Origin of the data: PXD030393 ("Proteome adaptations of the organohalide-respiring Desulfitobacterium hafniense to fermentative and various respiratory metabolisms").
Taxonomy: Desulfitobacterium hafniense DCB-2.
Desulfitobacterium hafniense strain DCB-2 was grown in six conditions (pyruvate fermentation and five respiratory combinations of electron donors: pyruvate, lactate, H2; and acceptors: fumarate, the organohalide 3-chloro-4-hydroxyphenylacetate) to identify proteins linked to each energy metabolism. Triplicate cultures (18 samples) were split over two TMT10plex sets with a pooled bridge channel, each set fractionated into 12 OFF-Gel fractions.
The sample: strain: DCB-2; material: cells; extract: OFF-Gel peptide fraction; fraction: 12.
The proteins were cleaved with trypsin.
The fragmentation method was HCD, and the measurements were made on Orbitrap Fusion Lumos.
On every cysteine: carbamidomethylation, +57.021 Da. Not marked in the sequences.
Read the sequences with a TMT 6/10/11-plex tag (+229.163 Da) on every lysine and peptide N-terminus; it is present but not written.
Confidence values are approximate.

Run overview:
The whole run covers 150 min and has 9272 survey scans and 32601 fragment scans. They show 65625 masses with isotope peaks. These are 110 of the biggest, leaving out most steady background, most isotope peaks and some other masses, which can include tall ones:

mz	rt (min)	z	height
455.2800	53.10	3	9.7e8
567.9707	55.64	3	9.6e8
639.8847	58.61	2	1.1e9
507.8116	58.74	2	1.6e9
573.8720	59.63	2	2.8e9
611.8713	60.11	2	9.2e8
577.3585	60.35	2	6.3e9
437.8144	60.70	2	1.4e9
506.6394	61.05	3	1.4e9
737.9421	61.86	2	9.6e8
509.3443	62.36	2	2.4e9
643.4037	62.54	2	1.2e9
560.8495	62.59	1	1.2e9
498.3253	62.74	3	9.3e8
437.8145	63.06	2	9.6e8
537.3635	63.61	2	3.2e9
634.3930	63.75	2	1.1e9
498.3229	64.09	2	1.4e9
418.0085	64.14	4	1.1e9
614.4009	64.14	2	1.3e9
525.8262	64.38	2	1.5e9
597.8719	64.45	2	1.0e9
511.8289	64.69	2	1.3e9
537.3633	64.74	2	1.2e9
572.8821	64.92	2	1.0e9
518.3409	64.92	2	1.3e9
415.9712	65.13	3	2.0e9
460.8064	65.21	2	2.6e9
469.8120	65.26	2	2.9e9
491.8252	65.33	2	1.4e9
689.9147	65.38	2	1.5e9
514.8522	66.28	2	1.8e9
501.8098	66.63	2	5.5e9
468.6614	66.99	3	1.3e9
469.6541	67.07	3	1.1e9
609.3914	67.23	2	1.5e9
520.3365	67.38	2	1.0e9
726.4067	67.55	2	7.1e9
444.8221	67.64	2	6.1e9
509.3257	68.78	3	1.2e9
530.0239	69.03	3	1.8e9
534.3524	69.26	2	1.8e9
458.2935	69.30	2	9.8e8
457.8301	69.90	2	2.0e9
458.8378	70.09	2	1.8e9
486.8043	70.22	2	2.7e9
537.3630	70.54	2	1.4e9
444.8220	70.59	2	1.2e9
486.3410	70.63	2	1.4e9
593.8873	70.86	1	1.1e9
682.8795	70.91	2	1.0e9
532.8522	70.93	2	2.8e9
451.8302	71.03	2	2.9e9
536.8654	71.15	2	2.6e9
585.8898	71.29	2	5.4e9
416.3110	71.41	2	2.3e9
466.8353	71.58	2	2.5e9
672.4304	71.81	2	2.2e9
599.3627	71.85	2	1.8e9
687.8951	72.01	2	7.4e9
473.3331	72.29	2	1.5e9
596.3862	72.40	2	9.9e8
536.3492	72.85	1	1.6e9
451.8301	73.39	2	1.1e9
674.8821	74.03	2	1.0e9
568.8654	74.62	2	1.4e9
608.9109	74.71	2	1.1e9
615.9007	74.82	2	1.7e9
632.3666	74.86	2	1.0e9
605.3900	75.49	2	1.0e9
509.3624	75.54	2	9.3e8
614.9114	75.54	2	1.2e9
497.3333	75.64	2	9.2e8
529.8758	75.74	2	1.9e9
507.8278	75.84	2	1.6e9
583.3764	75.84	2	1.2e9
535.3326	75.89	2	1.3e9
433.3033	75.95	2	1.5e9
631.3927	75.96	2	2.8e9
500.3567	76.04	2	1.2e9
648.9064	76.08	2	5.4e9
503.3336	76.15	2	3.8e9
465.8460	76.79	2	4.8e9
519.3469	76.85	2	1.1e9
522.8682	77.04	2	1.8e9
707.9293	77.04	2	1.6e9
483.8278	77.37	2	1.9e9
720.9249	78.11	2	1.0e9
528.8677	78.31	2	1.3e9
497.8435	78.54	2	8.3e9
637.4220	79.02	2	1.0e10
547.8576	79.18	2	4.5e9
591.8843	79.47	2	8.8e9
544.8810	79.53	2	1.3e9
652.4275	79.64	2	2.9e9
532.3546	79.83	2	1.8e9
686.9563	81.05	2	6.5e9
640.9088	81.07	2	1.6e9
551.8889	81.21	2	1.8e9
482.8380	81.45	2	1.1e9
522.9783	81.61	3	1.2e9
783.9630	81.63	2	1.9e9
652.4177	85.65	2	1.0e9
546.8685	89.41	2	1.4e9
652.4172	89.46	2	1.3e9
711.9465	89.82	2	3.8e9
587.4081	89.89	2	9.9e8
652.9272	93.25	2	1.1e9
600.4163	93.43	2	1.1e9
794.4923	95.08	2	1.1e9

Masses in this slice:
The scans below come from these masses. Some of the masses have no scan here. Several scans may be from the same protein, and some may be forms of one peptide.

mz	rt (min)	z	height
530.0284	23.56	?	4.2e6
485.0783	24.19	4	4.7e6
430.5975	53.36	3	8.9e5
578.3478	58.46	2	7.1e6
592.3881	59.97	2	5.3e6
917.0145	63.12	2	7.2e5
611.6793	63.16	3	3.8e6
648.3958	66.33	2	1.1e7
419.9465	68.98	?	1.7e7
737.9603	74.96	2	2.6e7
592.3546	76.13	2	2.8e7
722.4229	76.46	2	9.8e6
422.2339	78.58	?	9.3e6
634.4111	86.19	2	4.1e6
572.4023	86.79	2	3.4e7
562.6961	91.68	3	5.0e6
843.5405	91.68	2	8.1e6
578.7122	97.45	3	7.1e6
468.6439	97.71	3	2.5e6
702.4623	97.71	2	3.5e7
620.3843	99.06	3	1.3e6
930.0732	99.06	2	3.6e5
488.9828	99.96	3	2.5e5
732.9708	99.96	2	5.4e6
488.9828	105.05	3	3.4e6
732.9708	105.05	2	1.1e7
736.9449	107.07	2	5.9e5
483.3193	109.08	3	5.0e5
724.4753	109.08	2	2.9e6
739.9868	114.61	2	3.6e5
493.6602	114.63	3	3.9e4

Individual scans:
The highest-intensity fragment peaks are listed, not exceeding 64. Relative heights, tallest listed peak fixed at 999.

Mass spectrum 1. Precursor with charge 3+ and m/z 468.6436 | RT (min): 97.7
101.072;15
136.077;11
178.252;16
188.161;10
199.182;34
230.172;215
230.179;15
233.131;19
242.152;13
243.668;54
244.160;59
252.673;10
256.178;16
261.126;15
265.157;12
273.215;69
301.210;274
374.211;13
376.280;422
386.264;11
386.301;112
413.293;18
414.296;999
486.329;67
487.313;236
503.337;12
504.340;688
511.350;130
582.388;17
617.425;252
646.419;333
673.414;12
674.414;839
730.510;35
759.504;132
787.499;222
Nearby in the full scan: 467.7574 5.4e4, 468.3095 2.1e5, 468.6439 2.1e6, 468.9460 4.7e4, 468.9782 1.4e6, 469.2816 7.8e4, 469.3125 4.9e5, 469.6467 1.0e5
Likeliest peptide: ALPYLIQK
Posterior probability: 99%
Peak annotations:
imm. Q 101.072
imm. Y 136.077
cleaved tag 230.172
PY-CO internal 233.131
IQ internal 242.152
y2-NH3++ 244.160
y2++ 252.673
PY internal 261.126
a1 273.215
b1 301.210
LPY internal 374.211
y1 376.280
a2 386.301
b2 414.296
y2-H2O 486.329
y2-NH3 487.313
y2 504.340
b3 511.350
y3 617.425
a4 646.419
b4 674.414
y4 730.510
a5 759.504
b5 787.499

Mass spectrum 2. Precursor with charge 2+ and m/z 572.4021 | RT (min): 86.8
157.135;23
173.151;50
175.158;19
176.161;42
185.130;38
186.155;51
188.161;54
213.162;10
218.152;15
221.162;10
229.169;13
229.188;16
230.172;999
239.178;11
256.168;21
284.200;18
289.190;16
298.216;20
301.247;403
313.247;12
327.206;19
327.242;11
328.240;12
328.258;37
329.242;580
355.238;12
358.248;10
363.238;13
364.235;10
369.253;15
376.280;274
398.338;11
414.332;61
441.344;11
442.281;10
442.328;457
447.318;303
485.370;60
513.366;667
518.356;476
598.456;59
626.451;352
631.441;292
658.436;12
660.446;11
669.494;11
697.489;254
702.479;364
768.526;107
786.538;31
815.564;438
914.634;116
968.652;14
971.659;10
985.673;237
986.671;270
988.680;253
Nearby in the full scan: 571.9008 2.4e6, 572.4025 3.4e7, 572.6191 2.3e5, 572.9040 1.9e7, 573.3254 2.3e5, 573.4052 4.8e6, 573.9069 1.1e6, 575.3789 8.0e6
Likeliest peptide: VLAIAAK
Posterior probability: 99%
Peak annotations:
LA-CO internal 157.135
LA internal 185.130
cleaved tag 230.172
AIA internal 256.168
LAI internal 298.216
a1 301.247
AIAA internal 327.206
b1 329.242
LAIA internal 369.253
y1 376.280
a2 414.332
b2 442.328
y2 447.318
a3 485.370
b3 513.366
y3 518.356
a4 598.456
b4 626.451
y4 631.441
a5 669.494
b5 697.489
y5 702.479
b6 768.526
y6 815.564

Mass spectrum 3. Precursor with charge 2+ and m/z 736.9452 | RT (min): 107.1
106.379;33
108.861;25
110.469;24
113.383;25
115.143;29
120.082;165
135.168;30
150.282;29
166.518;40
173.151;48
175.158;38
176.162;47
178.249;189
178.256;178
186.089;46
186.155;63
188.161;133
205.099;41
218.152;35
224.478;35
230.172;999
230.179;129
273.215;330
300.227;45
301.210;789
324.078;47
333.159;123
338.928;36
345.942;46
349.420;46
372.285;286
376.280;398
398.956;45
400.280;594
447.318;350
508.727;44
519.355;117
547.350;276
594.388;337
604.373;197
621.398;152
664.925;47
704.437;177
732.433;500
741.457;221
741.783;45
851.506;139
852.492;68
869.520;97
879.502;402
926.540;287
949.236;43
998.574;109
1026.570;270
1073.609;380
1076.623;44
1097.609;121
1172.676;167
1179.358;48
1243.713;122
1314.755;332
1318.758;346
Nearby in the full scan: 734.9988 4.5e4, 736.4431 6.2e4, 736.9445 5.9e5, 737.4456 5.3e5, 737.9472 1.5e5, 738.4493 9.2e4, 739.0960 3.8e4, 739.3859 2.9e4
Likeliest peptide: AVFGQFFAK
Posterior probability: 99%
Peak annotations:
imm. F 120.082
GQ internal 186.089
FG internal 205.099
cleaved tag 230.172
a1 273.215
b1 301.210
FGQ internal 333.159
a2 372.285
y1 376.280
b2 400.280
y2 447.318
a3 519.355
b3 547.350
y3 594.388
b4 604.373
a5 704.437
b5 732.433
y4 741.457
a6 851.506
y5-NH3 852.492
y5 869.520
b6 879.502
y6 926.540
a7 998.574
b7 1026.570
y7 1073.609
b8 1097.609
y8 1172.676

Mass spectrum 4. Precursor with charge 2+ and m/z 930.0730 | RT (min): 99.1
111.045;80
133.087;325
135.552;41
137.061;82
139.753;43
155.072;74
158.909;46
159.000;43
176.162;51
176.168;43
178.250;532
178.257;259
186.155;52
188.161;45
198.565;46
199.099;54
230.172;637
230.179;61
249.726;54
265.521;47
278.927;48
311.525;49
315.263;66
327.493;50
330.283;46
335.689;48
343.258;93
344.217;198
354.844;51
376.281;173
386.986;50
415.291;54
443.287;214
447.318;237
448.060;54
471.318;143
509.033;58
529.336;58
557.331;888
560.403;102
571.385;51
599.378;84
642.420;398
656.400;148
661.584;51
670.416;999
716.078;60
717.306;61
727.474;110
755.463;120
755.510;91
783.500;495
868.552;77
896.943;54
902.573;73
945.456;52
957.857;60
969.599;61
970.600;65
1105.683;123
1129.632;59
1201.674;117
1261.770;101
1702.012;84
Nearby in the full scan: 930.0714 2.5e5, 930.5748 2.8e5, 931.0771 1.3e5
Likeliest peptide: LQQGVLTCAVLAK
Posterior probability: 99%
Peak annotations:
cleaved tag 230.172
a1 315.263
b1 343.258
y1 376.281
y2 447.318
b2 471.318
y3 560.403
a3 571.385
b3 599.378
b4 656.400
a5 727.474
b5 755.463
b6 868.552
b7 969.599
b7 13C 970.600
b8 1129.632

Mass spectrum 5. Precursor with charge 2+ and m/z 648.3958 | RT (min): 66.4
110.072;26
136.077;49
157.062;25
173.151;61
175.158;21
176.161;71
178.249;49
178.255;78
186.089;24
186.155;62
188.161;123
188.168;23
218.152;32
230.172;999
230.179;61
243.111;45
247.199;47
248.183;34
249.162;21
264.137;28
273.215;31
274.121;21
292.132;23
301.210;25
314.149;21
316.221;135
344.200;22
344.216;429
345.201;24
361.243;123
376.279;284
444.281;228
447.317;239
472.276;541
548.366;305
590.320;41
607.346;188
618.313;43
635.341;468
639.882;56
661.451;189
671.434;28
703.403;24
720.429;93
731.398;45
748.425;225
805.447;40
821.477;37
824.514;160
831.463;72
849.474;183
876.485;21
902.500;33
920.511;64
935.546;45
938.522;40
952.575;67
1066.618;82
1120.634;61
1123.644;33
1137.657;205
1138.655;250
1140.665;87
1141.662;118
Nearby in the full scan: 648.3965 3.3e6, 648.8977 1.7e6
Likeliest peptide: NQYLTAK
Posterior probability: 99%
Peak annotations:
imm. Y 136.077
cleaved tag 230.172
QY-CO internal 264.137
QY internal 292.132
a1 316.221
b1 344.216
y1 376.279
a2 444.281
y2 447.317
b2 472.276
y3 548.366
a3 607.346
b3-NH3 618.313
b3 635.341
p-NH3++ 639.882
y4 661.451
a4 720.429
b4-NH3 731.398
b4 748.425
a5 821.477
y5 824.514
b5-H2O 831.463
b5 849.474
b6-H2O 902.500
b6 920.511
y6-NH3 935.546
y6 952.575

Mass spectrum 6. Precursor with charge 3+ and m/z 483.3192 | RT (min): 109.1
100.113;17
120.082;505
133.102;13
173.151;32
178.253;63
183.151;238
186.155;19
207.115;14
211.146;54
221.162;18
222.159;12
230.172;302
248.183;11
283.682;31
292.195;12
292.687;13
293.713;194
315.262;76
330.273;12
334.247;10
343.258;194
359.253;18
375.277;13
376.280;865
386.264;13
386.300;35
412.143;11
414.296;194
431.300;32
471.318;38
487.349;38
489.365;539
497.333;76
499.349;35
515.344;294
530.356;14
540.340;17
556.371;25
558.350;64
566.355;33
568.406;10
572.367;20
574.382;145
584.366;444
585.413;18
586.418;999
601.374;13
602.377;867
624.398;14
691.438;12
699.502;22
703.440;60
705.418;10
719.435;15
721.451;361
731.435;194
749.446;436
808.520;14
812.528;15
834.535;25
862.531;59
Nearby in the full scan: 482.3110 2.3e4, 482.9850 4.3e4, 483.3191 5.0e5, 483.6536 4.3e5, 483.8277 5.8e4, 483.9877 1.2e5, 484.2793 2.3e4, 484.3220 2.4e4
Likeliest peptide: LATSFLPIK
Posterior probability: 99%
Peak annotations:
imm. F 120.082
LP-CO internal 183.151
LP internal 211.146
cleaved tag 230.172
y3++ 293.713
a1 315.262
b1 343.258
y1-NH3 359.253
y1 376.280
a2 386.300
b2 414.296
a3 487.349
y2 489.365
b3-H2O 497.333
b3 515.344
y3-H2O 568.406
a4 574.382
b4-H2O 584.366
y3 586.418
b4 602.377
y4 699.502
a5 721.451
b5-H2O 731.435
b5 749.446
a6 834.535
b6 862.531

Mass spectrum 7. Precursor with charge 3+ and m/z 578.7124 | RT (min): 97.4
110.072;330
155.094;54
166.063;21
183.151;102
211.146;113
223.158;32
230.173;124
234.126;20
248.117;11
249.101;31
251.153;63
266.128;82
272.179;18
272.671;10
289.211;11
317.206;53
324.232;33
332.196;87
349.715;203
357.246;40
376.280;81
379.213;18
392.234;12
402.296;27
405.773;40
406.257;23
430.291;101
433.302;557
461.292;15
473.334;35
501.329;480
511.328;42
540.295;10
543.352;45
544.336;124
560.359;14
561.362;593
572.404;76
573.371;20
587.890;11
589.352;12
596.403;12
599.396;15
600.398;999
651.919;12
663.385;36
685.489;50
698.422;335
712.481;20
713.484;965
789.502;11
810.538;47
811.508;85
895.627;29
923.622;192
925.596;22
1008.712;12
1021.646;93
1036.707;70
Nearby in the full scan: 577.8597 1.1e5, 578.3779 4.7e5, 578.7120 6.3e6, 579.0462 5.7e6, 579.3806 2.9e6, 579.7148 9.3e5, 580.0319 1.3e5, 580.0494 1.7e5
Likeliest peptide: SLAVIPLLHQGK
Posterior probability: 99%
Peak annotations:
imm. H 110.072
IP-CO internal 183.151
IP internal 211.146
LH-CO internal 223.158
cleaved tag 230.173
LH internal 251.153
HQ internal 266.128
y3-NH3++ 272.671
a1 289.211
b1 317.206
IPL internal 324.232
y4++ 349.715
y1 376.280
LHQ internal 379.213
a2 402.296
y5++ 406.257
b2 430.291
y2 433.302
PLLH internal 461.292
a3 473.334
b3 501.329
y7++ 511.328
y3-H2O 543.352
y3-NH3 544.336
y3 561.362
a4 572.404
PLLHQ internal 589.352
b4 600.398
a5 685.489
y4 698.422
b5 713.484
b6 810.538
y5 811.508
a7 895.627
b7 923.622
a8 1008.712
y7 1021.646
b8 1036.707

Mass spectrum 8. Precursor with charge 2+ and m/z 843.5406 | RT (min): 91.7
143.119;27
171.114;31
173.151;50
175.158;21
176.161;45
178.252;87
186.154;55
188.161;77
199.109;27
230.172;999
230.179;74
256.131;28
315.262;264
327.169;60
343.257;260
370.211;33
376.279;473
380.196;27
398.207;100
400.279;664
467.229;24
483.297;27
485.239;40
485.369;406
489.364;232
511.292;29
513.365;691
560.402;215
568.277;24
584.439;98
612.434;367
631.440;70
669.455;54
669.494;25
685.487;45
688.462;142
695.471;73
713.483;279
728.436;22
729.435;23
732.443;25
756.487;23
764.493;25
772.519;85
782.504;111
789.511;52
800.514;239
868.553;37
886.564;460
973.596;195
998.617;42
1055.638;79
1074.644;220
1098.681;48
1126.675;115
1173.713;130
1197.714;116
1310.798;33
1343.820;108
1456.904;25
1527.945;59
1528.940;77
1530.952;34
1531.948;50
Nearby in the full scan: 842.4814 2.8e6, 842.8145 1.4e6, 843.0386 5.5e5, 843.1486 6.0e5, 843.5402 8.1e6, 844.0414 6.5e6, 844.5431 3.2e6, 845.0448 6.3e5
Likeliest peptide: IGIVTSPTGAAIK
Posterior probability: 99%
Peak annotations:
GI-CO internal 143.119
GI internal 171.114
PT internal 199.109
cleaved tag 230.172
PTG internal 256.131
a1 315.262
PTGA internal 327.169
b1 343.257
y1 376.279
PTGAA internal 398.207
b2 400.279
a3 485.369
y2 489.364
PTGAAI internal 511.292
b3 513.365
y3 560.402
a4 584.439
b4 612.434
y4 631.440
a5 685.487
y5 688.462
b5-H2O 695.471
b5 713.483
a6 772.519
b6-H2O 782.504
y6 789.511
b6 800.514
y7-H2O 868.553
y7 886.564
y8 973.596
b8 998.617
b9 1055.638
y9 1074.644
a10 1098.681
b10 1126.675
y10 1173.713
b11 1197.714
b12 1310.798
y12 1343.820

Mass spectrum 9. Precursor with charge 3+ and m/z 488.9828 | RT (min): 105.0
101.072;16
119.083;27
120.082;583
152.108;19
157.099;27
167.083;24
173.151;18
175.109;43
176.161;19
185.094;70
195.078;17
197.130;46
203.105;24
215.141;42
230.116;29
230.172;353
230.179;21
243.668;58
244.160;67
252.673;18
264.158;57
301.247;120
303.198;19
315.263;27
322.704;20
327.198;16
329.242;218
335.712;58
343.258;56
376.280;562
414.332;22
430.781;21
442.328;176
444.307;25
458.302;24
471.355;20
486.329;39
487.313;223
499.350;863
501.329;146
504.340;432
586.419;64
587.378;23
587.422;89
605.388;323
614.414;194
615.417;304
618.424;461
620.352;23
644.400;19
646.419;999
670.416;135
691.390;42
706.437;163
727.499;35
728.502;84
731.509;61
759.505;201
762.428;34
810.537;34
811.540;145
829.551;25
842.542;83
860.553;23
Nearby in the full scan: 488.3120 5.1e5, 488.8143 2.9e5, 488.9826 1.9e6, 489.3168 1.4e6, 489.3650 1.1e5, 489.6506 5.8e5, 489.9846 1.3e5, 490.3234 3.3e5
Likeliest peptide: VLGFLTTQK
Posterior probability: 99%
Peak annotations:
imm. Q 101.072
imm. F 120.082
TT-CO internal 175.109
TT-H2O internal 185.094
LT-H2O internal 197.130
TT internal 203.105
LT internal 215.141
TQ internal 230.116
cleaved tag 230.172
y2-NH3++ 244.160
y2++ 252.673
a1 301.247
y3++ 303.198
b1 329.242
y1 376.280
a2 414.332
b2 442.328
a3 471.355
y2-H2O 486.329
y2-NH3 487.313
b3 499.350
y2 504.340
y3-H2O 587.378
y3 605.388
a4 618.424
b4 646.419
y4 706.437
a5 731.509
b5 759.505
b6-H2O 842.542
b6 860.553

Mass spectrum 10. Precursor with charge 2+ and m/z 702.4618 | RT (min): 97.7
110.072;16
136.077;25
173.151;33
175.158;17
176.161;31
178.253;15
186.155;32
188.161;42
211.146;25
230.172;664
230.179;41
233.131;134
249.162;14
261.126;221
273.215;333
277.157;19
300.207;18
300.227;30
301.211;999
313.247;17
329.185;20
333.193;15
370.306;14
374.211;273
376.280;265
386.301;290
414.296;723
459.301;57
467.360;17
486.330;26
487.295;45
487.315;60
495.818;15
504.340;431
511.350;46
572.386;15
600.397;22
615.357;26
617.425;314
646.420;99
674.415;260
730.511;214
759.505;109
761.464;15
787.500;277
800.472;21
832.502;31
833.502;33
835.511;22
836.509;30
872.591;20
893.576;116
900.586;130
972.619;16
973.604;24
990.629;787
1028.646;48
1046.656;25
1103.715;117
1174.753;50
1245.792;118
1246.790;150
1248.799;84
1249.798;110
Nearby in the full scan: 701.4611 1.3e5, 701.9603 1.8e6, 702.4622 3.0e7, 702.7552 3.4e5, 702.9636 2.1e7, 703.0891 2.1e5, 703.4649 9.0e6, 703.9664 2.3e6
The same neutral mass as scan 1, in a different charge state and at about the same time. The peaks in common include scan 1's b2, b3, b4, b5, y1, y2, y3 and y4.
Likeliest peptide: ALPYLIQK
Posterior probability: 99%
Peak annotations:
imm. Y 136.077
LP internal 211.146
cleaved tag 230.172
PY-CO internal 233.131
YL-CO internal 249.162
PY internal 261.126
a1 273.215
YL internal 277.157
b1 301.211
LPY internal 374.211
y1 376.280
a2 386.301
b2 414.296
y2-H2O 486.330
LPYL internal 487.295
y2-NH3 487.315
y6++ 495.818
y2 504.340
b3 511.350
y3-NH3 600.397
PYLIQ internal 615.357
y3 617.425
a4 646.420
b4 674.415
y4 730.511
a5 759.505
b5 787.500
a6 872.591
y5 893.576
b6 900.586
y6-NH3 973.604
y6 990.629
b7 1028.646
y7 1103.715

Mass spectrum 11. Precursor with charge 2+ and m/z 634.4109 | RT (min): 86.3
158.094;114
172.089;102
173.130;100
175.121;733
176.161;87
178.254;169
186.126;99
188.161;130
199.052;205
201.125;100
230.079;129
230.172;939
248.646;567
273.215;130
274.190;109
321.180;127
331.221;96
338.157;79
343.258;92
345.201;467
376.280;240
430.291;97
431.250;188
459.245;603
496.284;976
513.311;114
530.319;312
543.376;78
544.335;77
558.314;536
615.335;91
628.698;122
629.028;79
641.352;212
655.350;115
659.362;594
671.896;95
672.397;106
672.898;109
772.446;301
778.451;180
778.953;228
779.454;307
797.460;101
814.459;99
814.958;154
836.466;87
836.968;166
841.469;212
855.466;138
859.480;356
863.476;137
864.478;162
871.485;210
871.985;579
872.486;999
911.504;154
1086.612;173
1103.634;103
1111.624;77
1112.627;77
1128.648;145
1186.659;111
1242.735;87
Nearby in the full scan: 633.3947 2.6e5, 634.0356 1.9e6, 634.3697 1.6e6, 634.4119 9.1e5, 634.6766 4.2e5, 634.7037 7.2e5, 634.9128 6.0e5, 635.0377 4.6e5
Likeliest peptide: no peptide assigned

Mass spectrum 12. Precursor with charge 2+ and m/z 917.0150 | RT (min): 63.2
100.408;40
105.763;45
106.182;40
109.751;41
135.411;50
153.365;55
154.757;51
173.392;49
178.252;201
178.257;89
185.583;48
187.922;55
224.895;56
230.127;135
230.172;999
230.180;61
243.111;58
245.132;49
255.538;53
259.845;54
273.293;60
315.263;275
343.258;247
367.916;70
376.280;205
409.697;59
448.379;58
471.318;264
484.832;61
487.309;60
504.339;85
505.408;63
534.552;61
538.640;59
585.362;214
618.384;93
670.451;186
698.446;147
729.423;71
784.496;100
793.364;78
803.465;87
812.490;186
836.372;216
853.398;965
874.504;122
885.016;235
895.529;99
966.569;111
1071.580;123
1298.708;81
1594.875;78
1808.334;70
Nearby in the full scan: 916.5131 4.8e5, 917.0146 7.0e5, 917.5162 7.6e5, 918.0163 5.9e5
Likeliest peptide: IQGGINM[Oxidation]AGQNQK
Posterior probability: 99%
Peak annotations:
cleaved tag 230.172
QGG internal 243.111
a1 315.263
b1 343.258
y1 376.280
b2 471.318
y2-NH3 487.309
y2 504.339
b4 585.362
y3 618.384
a5 670.451
b5 698.446
y4-NH3 729.423
a6 784.496
y5 803.465
b6 812.490
y6 874.504
p-CH4SO++ 885.016
b7-CH4SO 895.529
b8-CH4SO 966.569
y8-CH4SO 1071.580
y11-CH4SO 1298.708

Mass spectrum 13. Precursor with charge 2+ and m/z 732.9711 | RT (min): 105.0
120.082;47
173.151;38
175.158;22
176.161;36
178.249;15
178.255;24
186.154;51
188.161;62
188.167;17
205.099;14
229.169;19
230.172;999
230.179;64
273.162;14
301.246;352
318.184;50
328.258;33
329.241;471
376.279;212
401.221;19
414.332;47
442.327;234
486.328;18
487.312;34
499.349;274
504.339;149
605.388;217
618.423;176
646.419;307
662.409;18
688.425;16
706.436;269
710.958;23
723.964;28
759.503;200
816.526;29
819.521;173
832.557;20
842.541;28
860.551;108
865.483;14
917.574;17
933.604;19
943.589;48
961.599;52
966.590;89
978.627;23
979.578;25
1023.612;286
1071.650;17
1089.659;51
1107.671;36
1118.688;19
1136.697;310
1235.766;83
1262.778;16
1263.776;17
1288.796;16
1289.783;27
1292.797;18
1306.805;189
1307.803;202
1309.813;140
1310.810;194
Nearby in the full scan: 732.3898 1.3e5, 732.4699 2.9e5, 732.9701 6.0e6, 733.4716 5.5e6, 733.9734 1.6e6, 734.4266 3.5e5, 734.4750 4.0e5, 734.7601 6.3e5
The same neutral mass as scan 9, at another charge and at about the same time. Shared peaks include that scan's b3, b4, b5, b6, y1, y2, y3 and y4.
Likeliest peptide: VLGFLTTQK
Posterior probability: 99%
Peak annotations:
imm. F 120.082
GF internal 205.099
cleaved tag 230.172
a1 301.246
LGF internal 318.184
b1 329.241
y1 376.279
a2 414.332
b2 442.327
y2-H2O 486.328
y2-NH3 487.312
b3 499.349
y2 504.339
y3 605.388
a4 618.423
b4 646.419
y4-H2O 688.425
y4 706.436
p-H2O++ 723.964
b5 759.503
y5 819.521
a6 832.557
b6-H2O 842.541
b6 860.551
a7 933.604
b7-H2O 943.589
b7 961.599
y6 966.590
y7 1023.612
b8-H2O 1071.650
b8 1089.659
y8-H2O 1118.688
y8 1136.697

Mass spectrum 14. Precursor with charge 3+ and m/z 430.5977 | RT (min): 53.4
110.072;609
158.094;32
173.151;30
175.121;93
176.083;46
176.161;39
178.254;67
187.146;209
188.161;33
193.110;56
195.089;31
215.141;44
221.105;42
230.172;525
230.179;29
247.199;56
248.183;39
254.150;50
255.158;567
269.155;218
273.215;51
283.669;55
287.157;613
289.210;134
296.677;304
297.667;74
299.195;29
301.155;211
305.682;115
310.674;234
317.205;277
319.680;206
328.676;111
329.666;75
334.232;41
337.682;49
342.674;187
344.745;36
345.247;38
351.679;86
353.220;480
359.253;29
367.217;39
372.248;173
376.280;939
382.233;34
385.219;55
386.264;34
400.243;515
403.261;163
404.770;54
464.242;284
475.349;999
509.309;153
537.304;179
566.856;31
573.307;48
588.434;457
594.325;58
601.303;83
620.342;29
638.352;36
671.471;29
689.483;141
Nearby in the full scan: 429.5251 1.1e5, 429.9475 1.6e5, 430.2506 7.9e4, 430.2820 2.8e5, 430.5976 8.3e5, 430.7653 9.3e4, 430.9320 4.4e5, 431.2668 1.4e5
Likeliest peptide: SM[Oxidation]HTLVK
Posterior probability: 99%
Peak annotations:
imm. H 110.072
TL-CO internal 187.146
TL internal 215.141
cleaved tag 230.172
a1 289.210
b3++ 301.155
b1 317.205
b4-H2O++ 342.674
y4++ 345.247
b4++ 351.679
y1-NH3 359.253
y1 376.280
b2-CH4SO 400.243
y5-H2O++ 404.770
b2 464.242
y2 475.349
b3-CH4SO 537.304
a3 573.307
y3 588.434
b3 601.303
b4-CH4SO 638.352
y4-H2O 671.471
y4 689.483

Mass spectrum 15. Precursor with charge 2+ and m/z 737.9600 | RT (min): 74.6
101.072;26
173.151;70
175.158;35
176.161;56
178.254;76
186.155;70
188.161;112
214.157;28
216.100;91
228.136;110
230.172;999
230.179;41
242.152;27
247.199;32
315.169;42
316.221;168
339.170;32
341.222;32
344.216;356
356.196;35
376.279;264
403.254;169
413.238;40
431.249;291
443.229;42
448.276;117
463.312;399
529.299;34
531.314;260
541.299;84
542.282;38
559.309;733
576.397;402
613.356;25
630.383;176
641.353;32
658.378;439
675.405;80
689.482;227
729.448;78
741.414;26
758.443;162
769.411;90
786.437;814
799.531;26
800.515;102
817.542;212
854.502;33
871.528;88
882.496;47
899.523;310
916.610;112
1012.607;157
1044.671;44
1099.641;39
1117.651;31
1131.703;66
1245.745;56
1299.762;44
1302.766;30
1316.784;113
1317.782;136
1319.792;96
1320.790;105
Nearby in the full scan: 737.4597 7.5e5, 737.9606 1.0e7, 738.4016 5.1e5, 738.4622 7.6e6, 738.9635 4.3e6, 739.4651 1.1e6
Likeliest peptide: NSQVQILSK
Posterior probability: 99%
Peak annotations:
imm. Q 101.072
QI-CO internal 214.157
SQ internal 216.100
QV internal 228.136
cleaved tag 230.172
QI internal 242.152
SQV internal 315.169
a1 316.221
VQI internal 341.222
b1 344.216
QVQ internal 356.196
y1 376.279
a2 403.254
b2-H2O 413.238
b2 431.249
SQVQ internal 443.229
y2 463.312
a3 531.314
b3-H2O 541.299
b3-NH3 542.282
b3 559.309
y3 576.397
a4 630.383
b4-NH3 641.353
b4 658.378
y4 689.482
p-NH3++ 729.448
a5 758.443
b5-NH3 769.411
b5 786.437
y5-H2O 799.531
y5-NH3 800.515
y5 817.542
a6 871.528
b6-NH3 882.496
b6 899.523
y6 916.610
b7 1012.607
y7 1044.671
b8 1099.641
y8 1131.703

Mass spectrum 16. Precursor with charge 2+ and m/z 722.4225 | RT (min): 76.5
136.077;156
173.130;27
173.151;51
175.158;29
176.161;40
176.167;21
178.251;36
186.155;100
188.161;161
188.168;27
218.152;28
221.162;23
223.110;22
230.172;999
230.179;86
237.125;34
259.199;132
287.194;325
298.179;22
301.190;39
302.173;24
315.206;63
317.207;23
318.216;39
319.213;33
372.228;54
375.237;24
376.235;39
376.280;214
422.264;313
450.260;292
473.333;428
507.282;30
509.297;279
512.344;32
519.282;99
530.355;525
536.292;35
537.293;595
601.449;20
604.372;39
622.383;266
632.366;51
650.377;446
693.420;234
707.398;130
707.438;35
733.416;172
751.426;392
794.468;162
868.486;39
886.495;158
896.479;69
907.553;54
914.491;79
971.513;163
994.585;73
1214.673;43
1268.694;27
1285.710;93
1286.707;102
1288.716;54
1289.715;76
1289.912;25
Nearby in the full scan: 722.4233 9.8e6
Likeliest peptide: GYSLTYGPK
Posterior probability: 99%
Peak annotations:
imm. Y 136.077
cleaved tag 230.172
a1 259.199
b1 287.194
SLT internal 302.173
y1 376.280
a2 422.264
b2 450.260
y2 473.333
a3 509.297
y3-H2O 512.344
b3-H2O 519.282
y3 530.355
b3 537.293
a4 622.383
b4-H2O 632.366
b4 650.377
y4 693.420
b5-H2O 733.416
b5 751.426
y5 794.468
a6 886.495
b6-H2O 896.479
y6 907.553
b6 914.491
b7 971.513
y7 994.585

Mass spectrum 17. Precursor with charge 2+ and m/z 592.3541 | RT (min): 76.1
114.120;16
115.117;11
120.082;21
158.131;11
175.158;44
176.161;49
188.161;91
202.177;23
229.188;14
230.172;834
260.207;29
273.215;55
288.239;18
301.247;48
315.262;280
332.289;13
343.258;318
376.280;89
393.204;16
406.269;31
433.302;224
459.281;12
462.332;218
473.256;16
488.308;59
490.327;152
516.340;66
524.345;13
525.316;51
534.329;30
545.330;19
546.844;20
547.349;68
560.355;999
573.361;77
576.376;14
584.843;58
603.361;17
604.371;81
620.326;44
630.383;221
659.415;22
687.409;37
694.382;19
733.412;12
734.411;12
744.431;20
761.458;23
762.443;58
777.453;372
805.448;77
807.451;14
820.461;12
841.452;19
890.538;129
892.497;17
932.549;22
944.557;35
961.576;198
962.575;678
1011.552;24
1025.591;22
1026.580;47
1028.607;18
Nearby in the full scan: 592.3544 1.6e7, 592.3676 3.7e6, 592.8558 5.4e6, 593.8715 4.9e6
Likeliest peptide: LFGGM[Oxidation]GK
Posterior probability: 99%
Peak annotations:
imm. F 120.082
cleaved tag 230.172
a1 315.262
b1 343.258
y1 376.280
y2 433.302
a2 462.332
b2 490.327
y3-CH4SO 516.340
b3 547.349
p-CH4SO++ 560.355
y4-CH4SO 573.361
a4 576.376
b4 604.371
y5-CH4SO 630.383
b5-CH4SO 687.409
y5 694.382
b6-CH4SO 744.431
y6-CH4SO 777.453
y6 841.452

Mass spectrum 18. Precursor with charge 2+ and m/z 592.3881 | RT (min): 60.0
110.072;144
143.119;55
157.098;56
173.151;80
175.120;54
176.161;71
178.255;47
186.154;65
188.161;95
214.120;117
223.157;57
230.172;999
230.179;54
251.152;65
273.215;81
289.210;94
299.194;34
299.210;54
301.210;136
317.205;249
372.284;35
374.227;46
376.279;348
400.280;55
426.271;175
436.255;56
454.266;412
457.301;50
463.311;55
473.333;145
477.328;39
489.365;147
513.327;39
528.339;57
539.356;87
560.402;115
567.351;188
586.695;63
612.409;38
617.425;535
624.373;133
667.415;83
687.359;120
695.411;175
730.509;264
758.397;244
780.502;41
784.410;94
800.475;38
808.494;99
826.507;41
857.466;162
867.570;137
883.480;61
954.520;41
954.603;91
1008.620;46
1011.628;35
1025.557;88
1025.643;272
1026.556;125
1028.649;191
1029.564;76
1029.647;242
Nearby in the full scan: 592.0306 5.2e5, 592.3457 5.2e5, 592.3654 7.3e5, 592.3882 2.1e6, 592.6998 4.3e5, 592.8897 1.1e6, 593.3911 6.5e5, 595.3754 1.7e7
Likeliest peptide: SHLGALK
Posterior probability: 99%
Peak annotations:
imm. H 110.072
HL-CO internal 223.157
cleaved tag 230.172
HL internal 251.152
a1 289.210
b1 317.205
y1 376.279
a2 426.271
b2-H2O 436.255
b2 454.266
y2 489.365
a3 539.356
y3 560.402
b3 567.351
y4 617.425
b4 624.373
a5 667.415
b5 695.411
y5 730.509
a6 780.502
b6 808.494
y6 867.570

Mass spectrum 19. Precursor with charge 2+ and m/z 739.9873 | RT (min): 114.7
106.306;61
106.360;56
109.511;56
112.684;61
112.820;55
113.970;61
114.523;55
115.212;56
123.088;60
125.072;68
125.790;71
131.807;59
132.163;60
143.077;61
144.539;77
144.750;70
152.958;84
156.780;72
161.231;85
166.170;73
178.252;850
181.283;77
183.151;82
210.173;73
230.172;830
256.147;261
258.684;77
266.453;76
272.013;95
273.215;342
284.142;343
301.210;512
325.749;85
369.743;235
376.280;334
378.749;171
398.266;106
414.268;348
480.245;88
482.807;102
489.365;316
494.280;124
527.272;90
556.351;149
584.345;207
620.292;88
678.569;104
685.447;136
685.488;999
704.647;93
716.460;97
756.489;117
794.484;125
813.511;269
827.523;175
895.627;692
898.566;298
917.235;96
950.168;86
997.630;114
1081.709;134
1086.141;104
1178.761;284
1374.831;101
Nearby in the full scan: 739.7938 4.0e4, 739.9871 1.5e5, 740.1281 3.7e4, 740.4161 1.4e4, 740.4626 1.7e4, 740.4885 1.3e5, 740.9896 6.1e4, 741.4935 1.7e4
Likeliest peptide: APWPLPVLK
Posterior probability: 99%
Peak annotations:
cleaved tag 230.172
a1 273.215
b1 301.210
y1 376.280
b2 398.266
y2 489.365
PWPL internal 494.280
a3 556.351
b3 584.345
y4 685.488
b5 794.484
y6 895.627
y7 1081.709
y8 1178.761

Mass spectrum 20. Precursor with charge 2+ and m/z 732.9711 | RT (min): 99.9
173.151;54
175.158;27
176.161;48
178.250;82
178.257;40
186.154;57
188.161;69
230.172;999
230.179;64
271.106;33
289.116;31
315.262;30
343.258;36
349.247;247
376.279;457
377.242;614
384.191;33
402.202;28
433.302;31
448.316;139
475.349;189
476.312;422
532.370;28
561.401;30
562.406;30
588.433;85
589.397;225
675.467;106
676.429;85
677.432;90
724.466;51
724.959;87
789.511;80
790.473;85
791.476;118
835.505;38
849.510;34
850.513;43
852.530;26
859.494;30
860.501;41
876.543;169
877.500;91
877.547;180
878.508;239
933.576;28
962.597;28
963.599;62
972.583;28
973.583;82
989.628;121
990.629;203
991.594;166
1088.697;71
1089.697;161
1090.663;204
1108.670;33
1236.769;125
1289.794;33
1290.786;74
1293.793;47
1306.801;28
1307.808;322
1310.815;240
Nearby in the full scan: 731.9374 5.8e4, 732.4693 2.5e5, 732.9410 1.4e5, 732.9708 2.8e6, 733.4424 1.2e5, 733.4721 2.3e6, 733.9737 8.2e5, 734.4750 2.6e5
Likeliest peptide: FVLSNSLVK
Posterior probability: 99%
Peak annotations:
cleaved tag 230.172
SNS-H2O internal 271.106
SNS internal 289.116
a1 349.247
y1 376.279
b1 377.242
LSNS internal 402.202
a2 448.316
y2 475.349
b2 476.312
a3 561.401
y3 588.433
b3 589.397
y4 675.467
b4 676.429
y5 789.511
b5 790.473
a6 849.510
b6-H2O 859.494
y6 876.543
b6 877.500
y6 13C 877.547
b7-H2O 972.583
y7 989.628
y8 1088.697

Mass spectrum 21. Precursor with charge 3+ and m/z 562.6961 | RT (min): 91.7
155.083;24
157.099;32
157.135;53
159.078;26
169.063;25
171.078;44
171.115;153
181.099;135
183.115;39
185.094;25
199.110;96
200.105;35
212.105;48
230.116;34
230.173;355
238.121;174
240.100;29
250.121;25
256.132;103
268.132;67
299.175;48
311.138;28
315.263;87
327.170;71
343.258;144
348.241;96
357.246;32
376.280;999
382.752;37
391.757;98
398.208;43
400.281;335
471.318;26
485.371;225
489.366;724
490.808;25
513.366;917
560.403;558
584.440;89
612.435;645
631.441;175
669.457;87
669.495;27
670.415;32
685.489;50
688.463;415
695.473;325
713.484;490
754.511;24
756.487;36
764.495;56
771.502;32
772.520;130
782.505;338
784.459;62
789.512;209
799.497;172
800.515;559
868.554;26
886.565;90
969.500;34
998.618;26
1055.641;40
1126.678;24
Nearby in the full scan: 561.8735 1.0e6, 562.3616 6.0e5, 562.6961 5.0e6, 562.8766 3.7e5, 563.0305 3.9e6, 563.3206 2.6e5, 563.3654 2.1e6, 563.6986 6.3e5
Same neutral mass as scan 8, at another charge and at about the same time. Recurring here: scan 8's b10, y1, y2, y3, y4, y5, y6 and y7.
Likeliest peptide: IGIVTSPTGAAIK
Posterior probability: 99%
Peak annotations:
SP-CO internal 157.099
TG internal 159.078
GI internal 171.115
PT-H2O internal 181.099
SP internal 185.094
PT internal 199.110
GAA internal 200.105
TGA-H2O internal 212.105
TGA internal 230.116
cleaved tag 230.173
PTG-H2O internal 238.121
PTG internal 256.132
a1 315.263
PTGA internal 327.170
b1 343.258
y1 376.280
PTGAA internal 398.208
b2 400.281
a3 485.371
y2 489.366
b3 513.366
y3 560.403
a4 584.440
b4 612.435
y4 631.441
a5 685.489
y5 688.463
b5-H2O 695.473
b5 713.484
y6-H2O 771.502
a6 772.520
b6-H2O 782.505
y6 789.512
b6 800.515
y7-H2O 868.554
y7 886.565
b8 998.618
b9 1055.641
b10 1126.678

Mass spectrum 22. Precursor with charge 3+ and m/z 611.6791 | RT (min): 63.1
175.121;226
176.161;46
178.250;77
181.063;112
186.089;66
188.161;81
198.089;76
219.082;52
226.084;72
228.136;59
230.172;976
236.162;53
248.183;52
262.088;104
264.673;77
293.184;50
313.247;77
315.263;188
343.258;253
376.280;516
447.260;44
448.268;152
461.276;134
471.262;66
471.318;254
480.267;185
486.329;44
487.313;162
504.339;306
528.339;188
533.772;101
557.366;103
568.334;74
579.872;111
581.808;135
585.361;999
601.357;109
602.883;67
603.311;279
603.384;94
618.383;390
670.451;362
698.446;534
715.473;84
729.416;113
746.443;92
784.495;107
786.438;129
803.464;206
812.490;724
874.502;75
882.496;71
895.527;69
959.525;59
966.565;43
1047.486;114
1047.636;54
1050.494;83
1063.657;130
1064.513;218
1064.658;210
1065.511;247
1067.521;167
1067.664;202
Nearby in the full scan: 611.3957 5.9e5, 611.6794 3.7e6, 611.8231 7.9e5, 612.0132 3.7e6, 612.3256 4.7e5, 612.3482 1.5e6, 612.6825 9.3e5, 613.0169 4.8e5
The same neutral mass as scan 12, at another charge and at about the same time. Shared peaks include that scan's b4, b5, b6, y1, y2, y3, y5 and y6.
Likeliest peptide: IQGGINM[Oxidation]AGQNQK
Posterior probability: 99%
Peak annotations:
QG internal 186.089
M[Oxidation]A internal 219.082
IN internal 228.136
cleaved tag 230.172
NM[Oxidation] internal 262.088
a1 315.263
b1 343.258
y1 376.280
b2 471.318
y2-H2O 486.329
y2-NH3 487.313
y2 504.339
b3 528.339
a4 557.366
b4-NH3 568.334
b4 585.361
y3-NH3 601.357
y3 618.383
a5 670.451
b5 698.446
y4-NH3 729.416
y4 746.443
a6 784.495
y5-NH3 786.438
y5 803.464
b6 812.490
y6 874.502
b7-CH4SO 895.527
b7 959.525
b8-CH4SO 966.565

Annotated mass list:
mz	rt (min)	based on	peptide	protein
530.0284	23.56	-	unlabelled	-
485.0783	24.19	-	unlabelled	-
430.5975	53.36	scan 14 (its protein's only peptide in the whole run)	SM[Oxidation]HTLVK	histidine kinase (B8FS96) (rests on one peptide)
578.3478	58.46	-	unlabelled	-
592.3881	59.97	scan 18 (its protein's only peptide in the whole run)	SHLGALK	Inner-membrane translocator (B8G0I2) (rests on one peptide)
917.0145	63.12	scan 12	IQGGINM[Oxidation]AGQNQK	Glycolate oxidase iron-sulfur subunit (B8FVY4)
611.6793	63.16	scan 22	IQGGINM[Oxidation]AGQNQK	Glycolate oxidase iron-sulfur subunit (B8FVY4)
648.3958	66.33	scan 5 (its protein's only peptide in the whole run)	NQYLTAK	Transcriptional regulator (B8FVQ5) (rests on one peptide)
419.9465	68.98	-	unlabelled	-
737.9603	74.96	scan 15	NSQVQILSK	Diguanylate cyclase and metal dependent phosphohydrolase (B8FWR8)
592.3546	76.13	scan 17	LFGGM[Oxidation]GK	Glycolate oxidase iron-sulfur subunit (B8FVY4)
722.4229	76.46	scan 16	GYSLTYGPK	xseA
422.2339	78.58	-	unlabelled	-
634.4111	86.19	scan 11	unlabelled	-
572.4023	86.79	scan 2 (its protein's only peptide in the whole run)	VLAIAAK	Uncharacterized protein (B8FV43) (rests on one peptide)
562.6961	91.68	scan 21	IGIVTSPTGAAIK	xseA
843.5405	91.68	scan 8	IGIVTSPTGAAIK	xseA
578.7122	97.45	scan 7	SLAVIPLLHQGK	Diguanylate cyclase and metal dependent phosphohydrolase (B8FWR8)
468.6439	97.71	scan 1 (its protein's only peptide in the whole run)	ALPYLIQK	pyridoxal kinase (B8FW67) (rests on one peptide)
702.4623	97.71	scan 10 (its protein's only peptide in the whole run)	ALPYLIQK	pyridoxal kinase (B8FW67) (rests on one peptide)
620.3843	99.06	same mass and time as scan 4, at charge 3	LQQGVLTCAVLAK	xseA
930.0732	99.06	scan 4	LQQGVLTCAVLAK	xseA
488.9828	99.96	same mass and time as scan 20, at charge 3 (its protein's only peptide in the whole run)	FVLSNSLVK	Uncharacterized protein (B8FSY2) (rests on one peptide)
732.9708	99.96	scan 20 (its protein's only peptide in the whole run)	FVLSNSLVK	Uncharacterized protein (B8FSY2) (rests on one peptide)
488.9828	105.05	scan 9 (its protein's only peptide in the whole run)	VLGFLTTQK	Riboflavin biosynthesis protein (B8FR02) (rests on one peptide)
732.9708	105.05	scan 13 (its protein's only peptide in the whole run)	VLGFLTTQK	Riboflavin biosynthesis protein (B8FR02) (rests on one peptide)
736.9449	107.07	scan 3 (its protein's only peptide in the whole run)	AVFGQFFAK	VUT family protein (B8G1I5) (rests on one peptide)
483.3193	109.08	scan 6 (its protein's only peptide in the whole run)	LATSFLPIK	Methyltransferase type 11 domain-containing protein (B8FX67) (rests on one peptide)
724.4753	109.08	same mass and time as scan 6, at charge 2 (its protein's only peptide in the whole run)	LATSFLPIK	Methyltransferase type 11 domain-containing protein (B8FX67) (rests on one peptide)
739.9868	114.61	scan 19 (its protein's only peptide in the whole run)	APWPLPVLK	Glycosyl transferase group 1 (B8FWJ8) (rests on one peptide)
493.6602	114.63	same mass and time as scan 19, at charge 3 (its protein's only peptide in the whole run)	APWPLPVLK	Glycosyl transferase group 1 (B8FWJ8) (rests on one peptide)

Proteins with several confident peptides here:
- Scans 4, 8, 16 and 21: 3 peptides of Exodeoxyribonuclease 7 large subunit (xseA, B8FQ50). These scans cover residues 140-152, 358-366 and 386-398 of its 403 residues.
- Scans 7 and 15: 2 peptides of Diguanylate cyclase and metal dependent phosphohydrolase (Dhaf_4565, B8FWR8). These scans cover residues 138-149 and 655-663 of its 833 residues.
- Scans 12, 17 and 22: 2 peptides of Glycolate oxidase iron-sulfur subunit (Dhaf_0706, B8FVY4). These scans cover residues 122-128 and 388-400 of its 414 residues.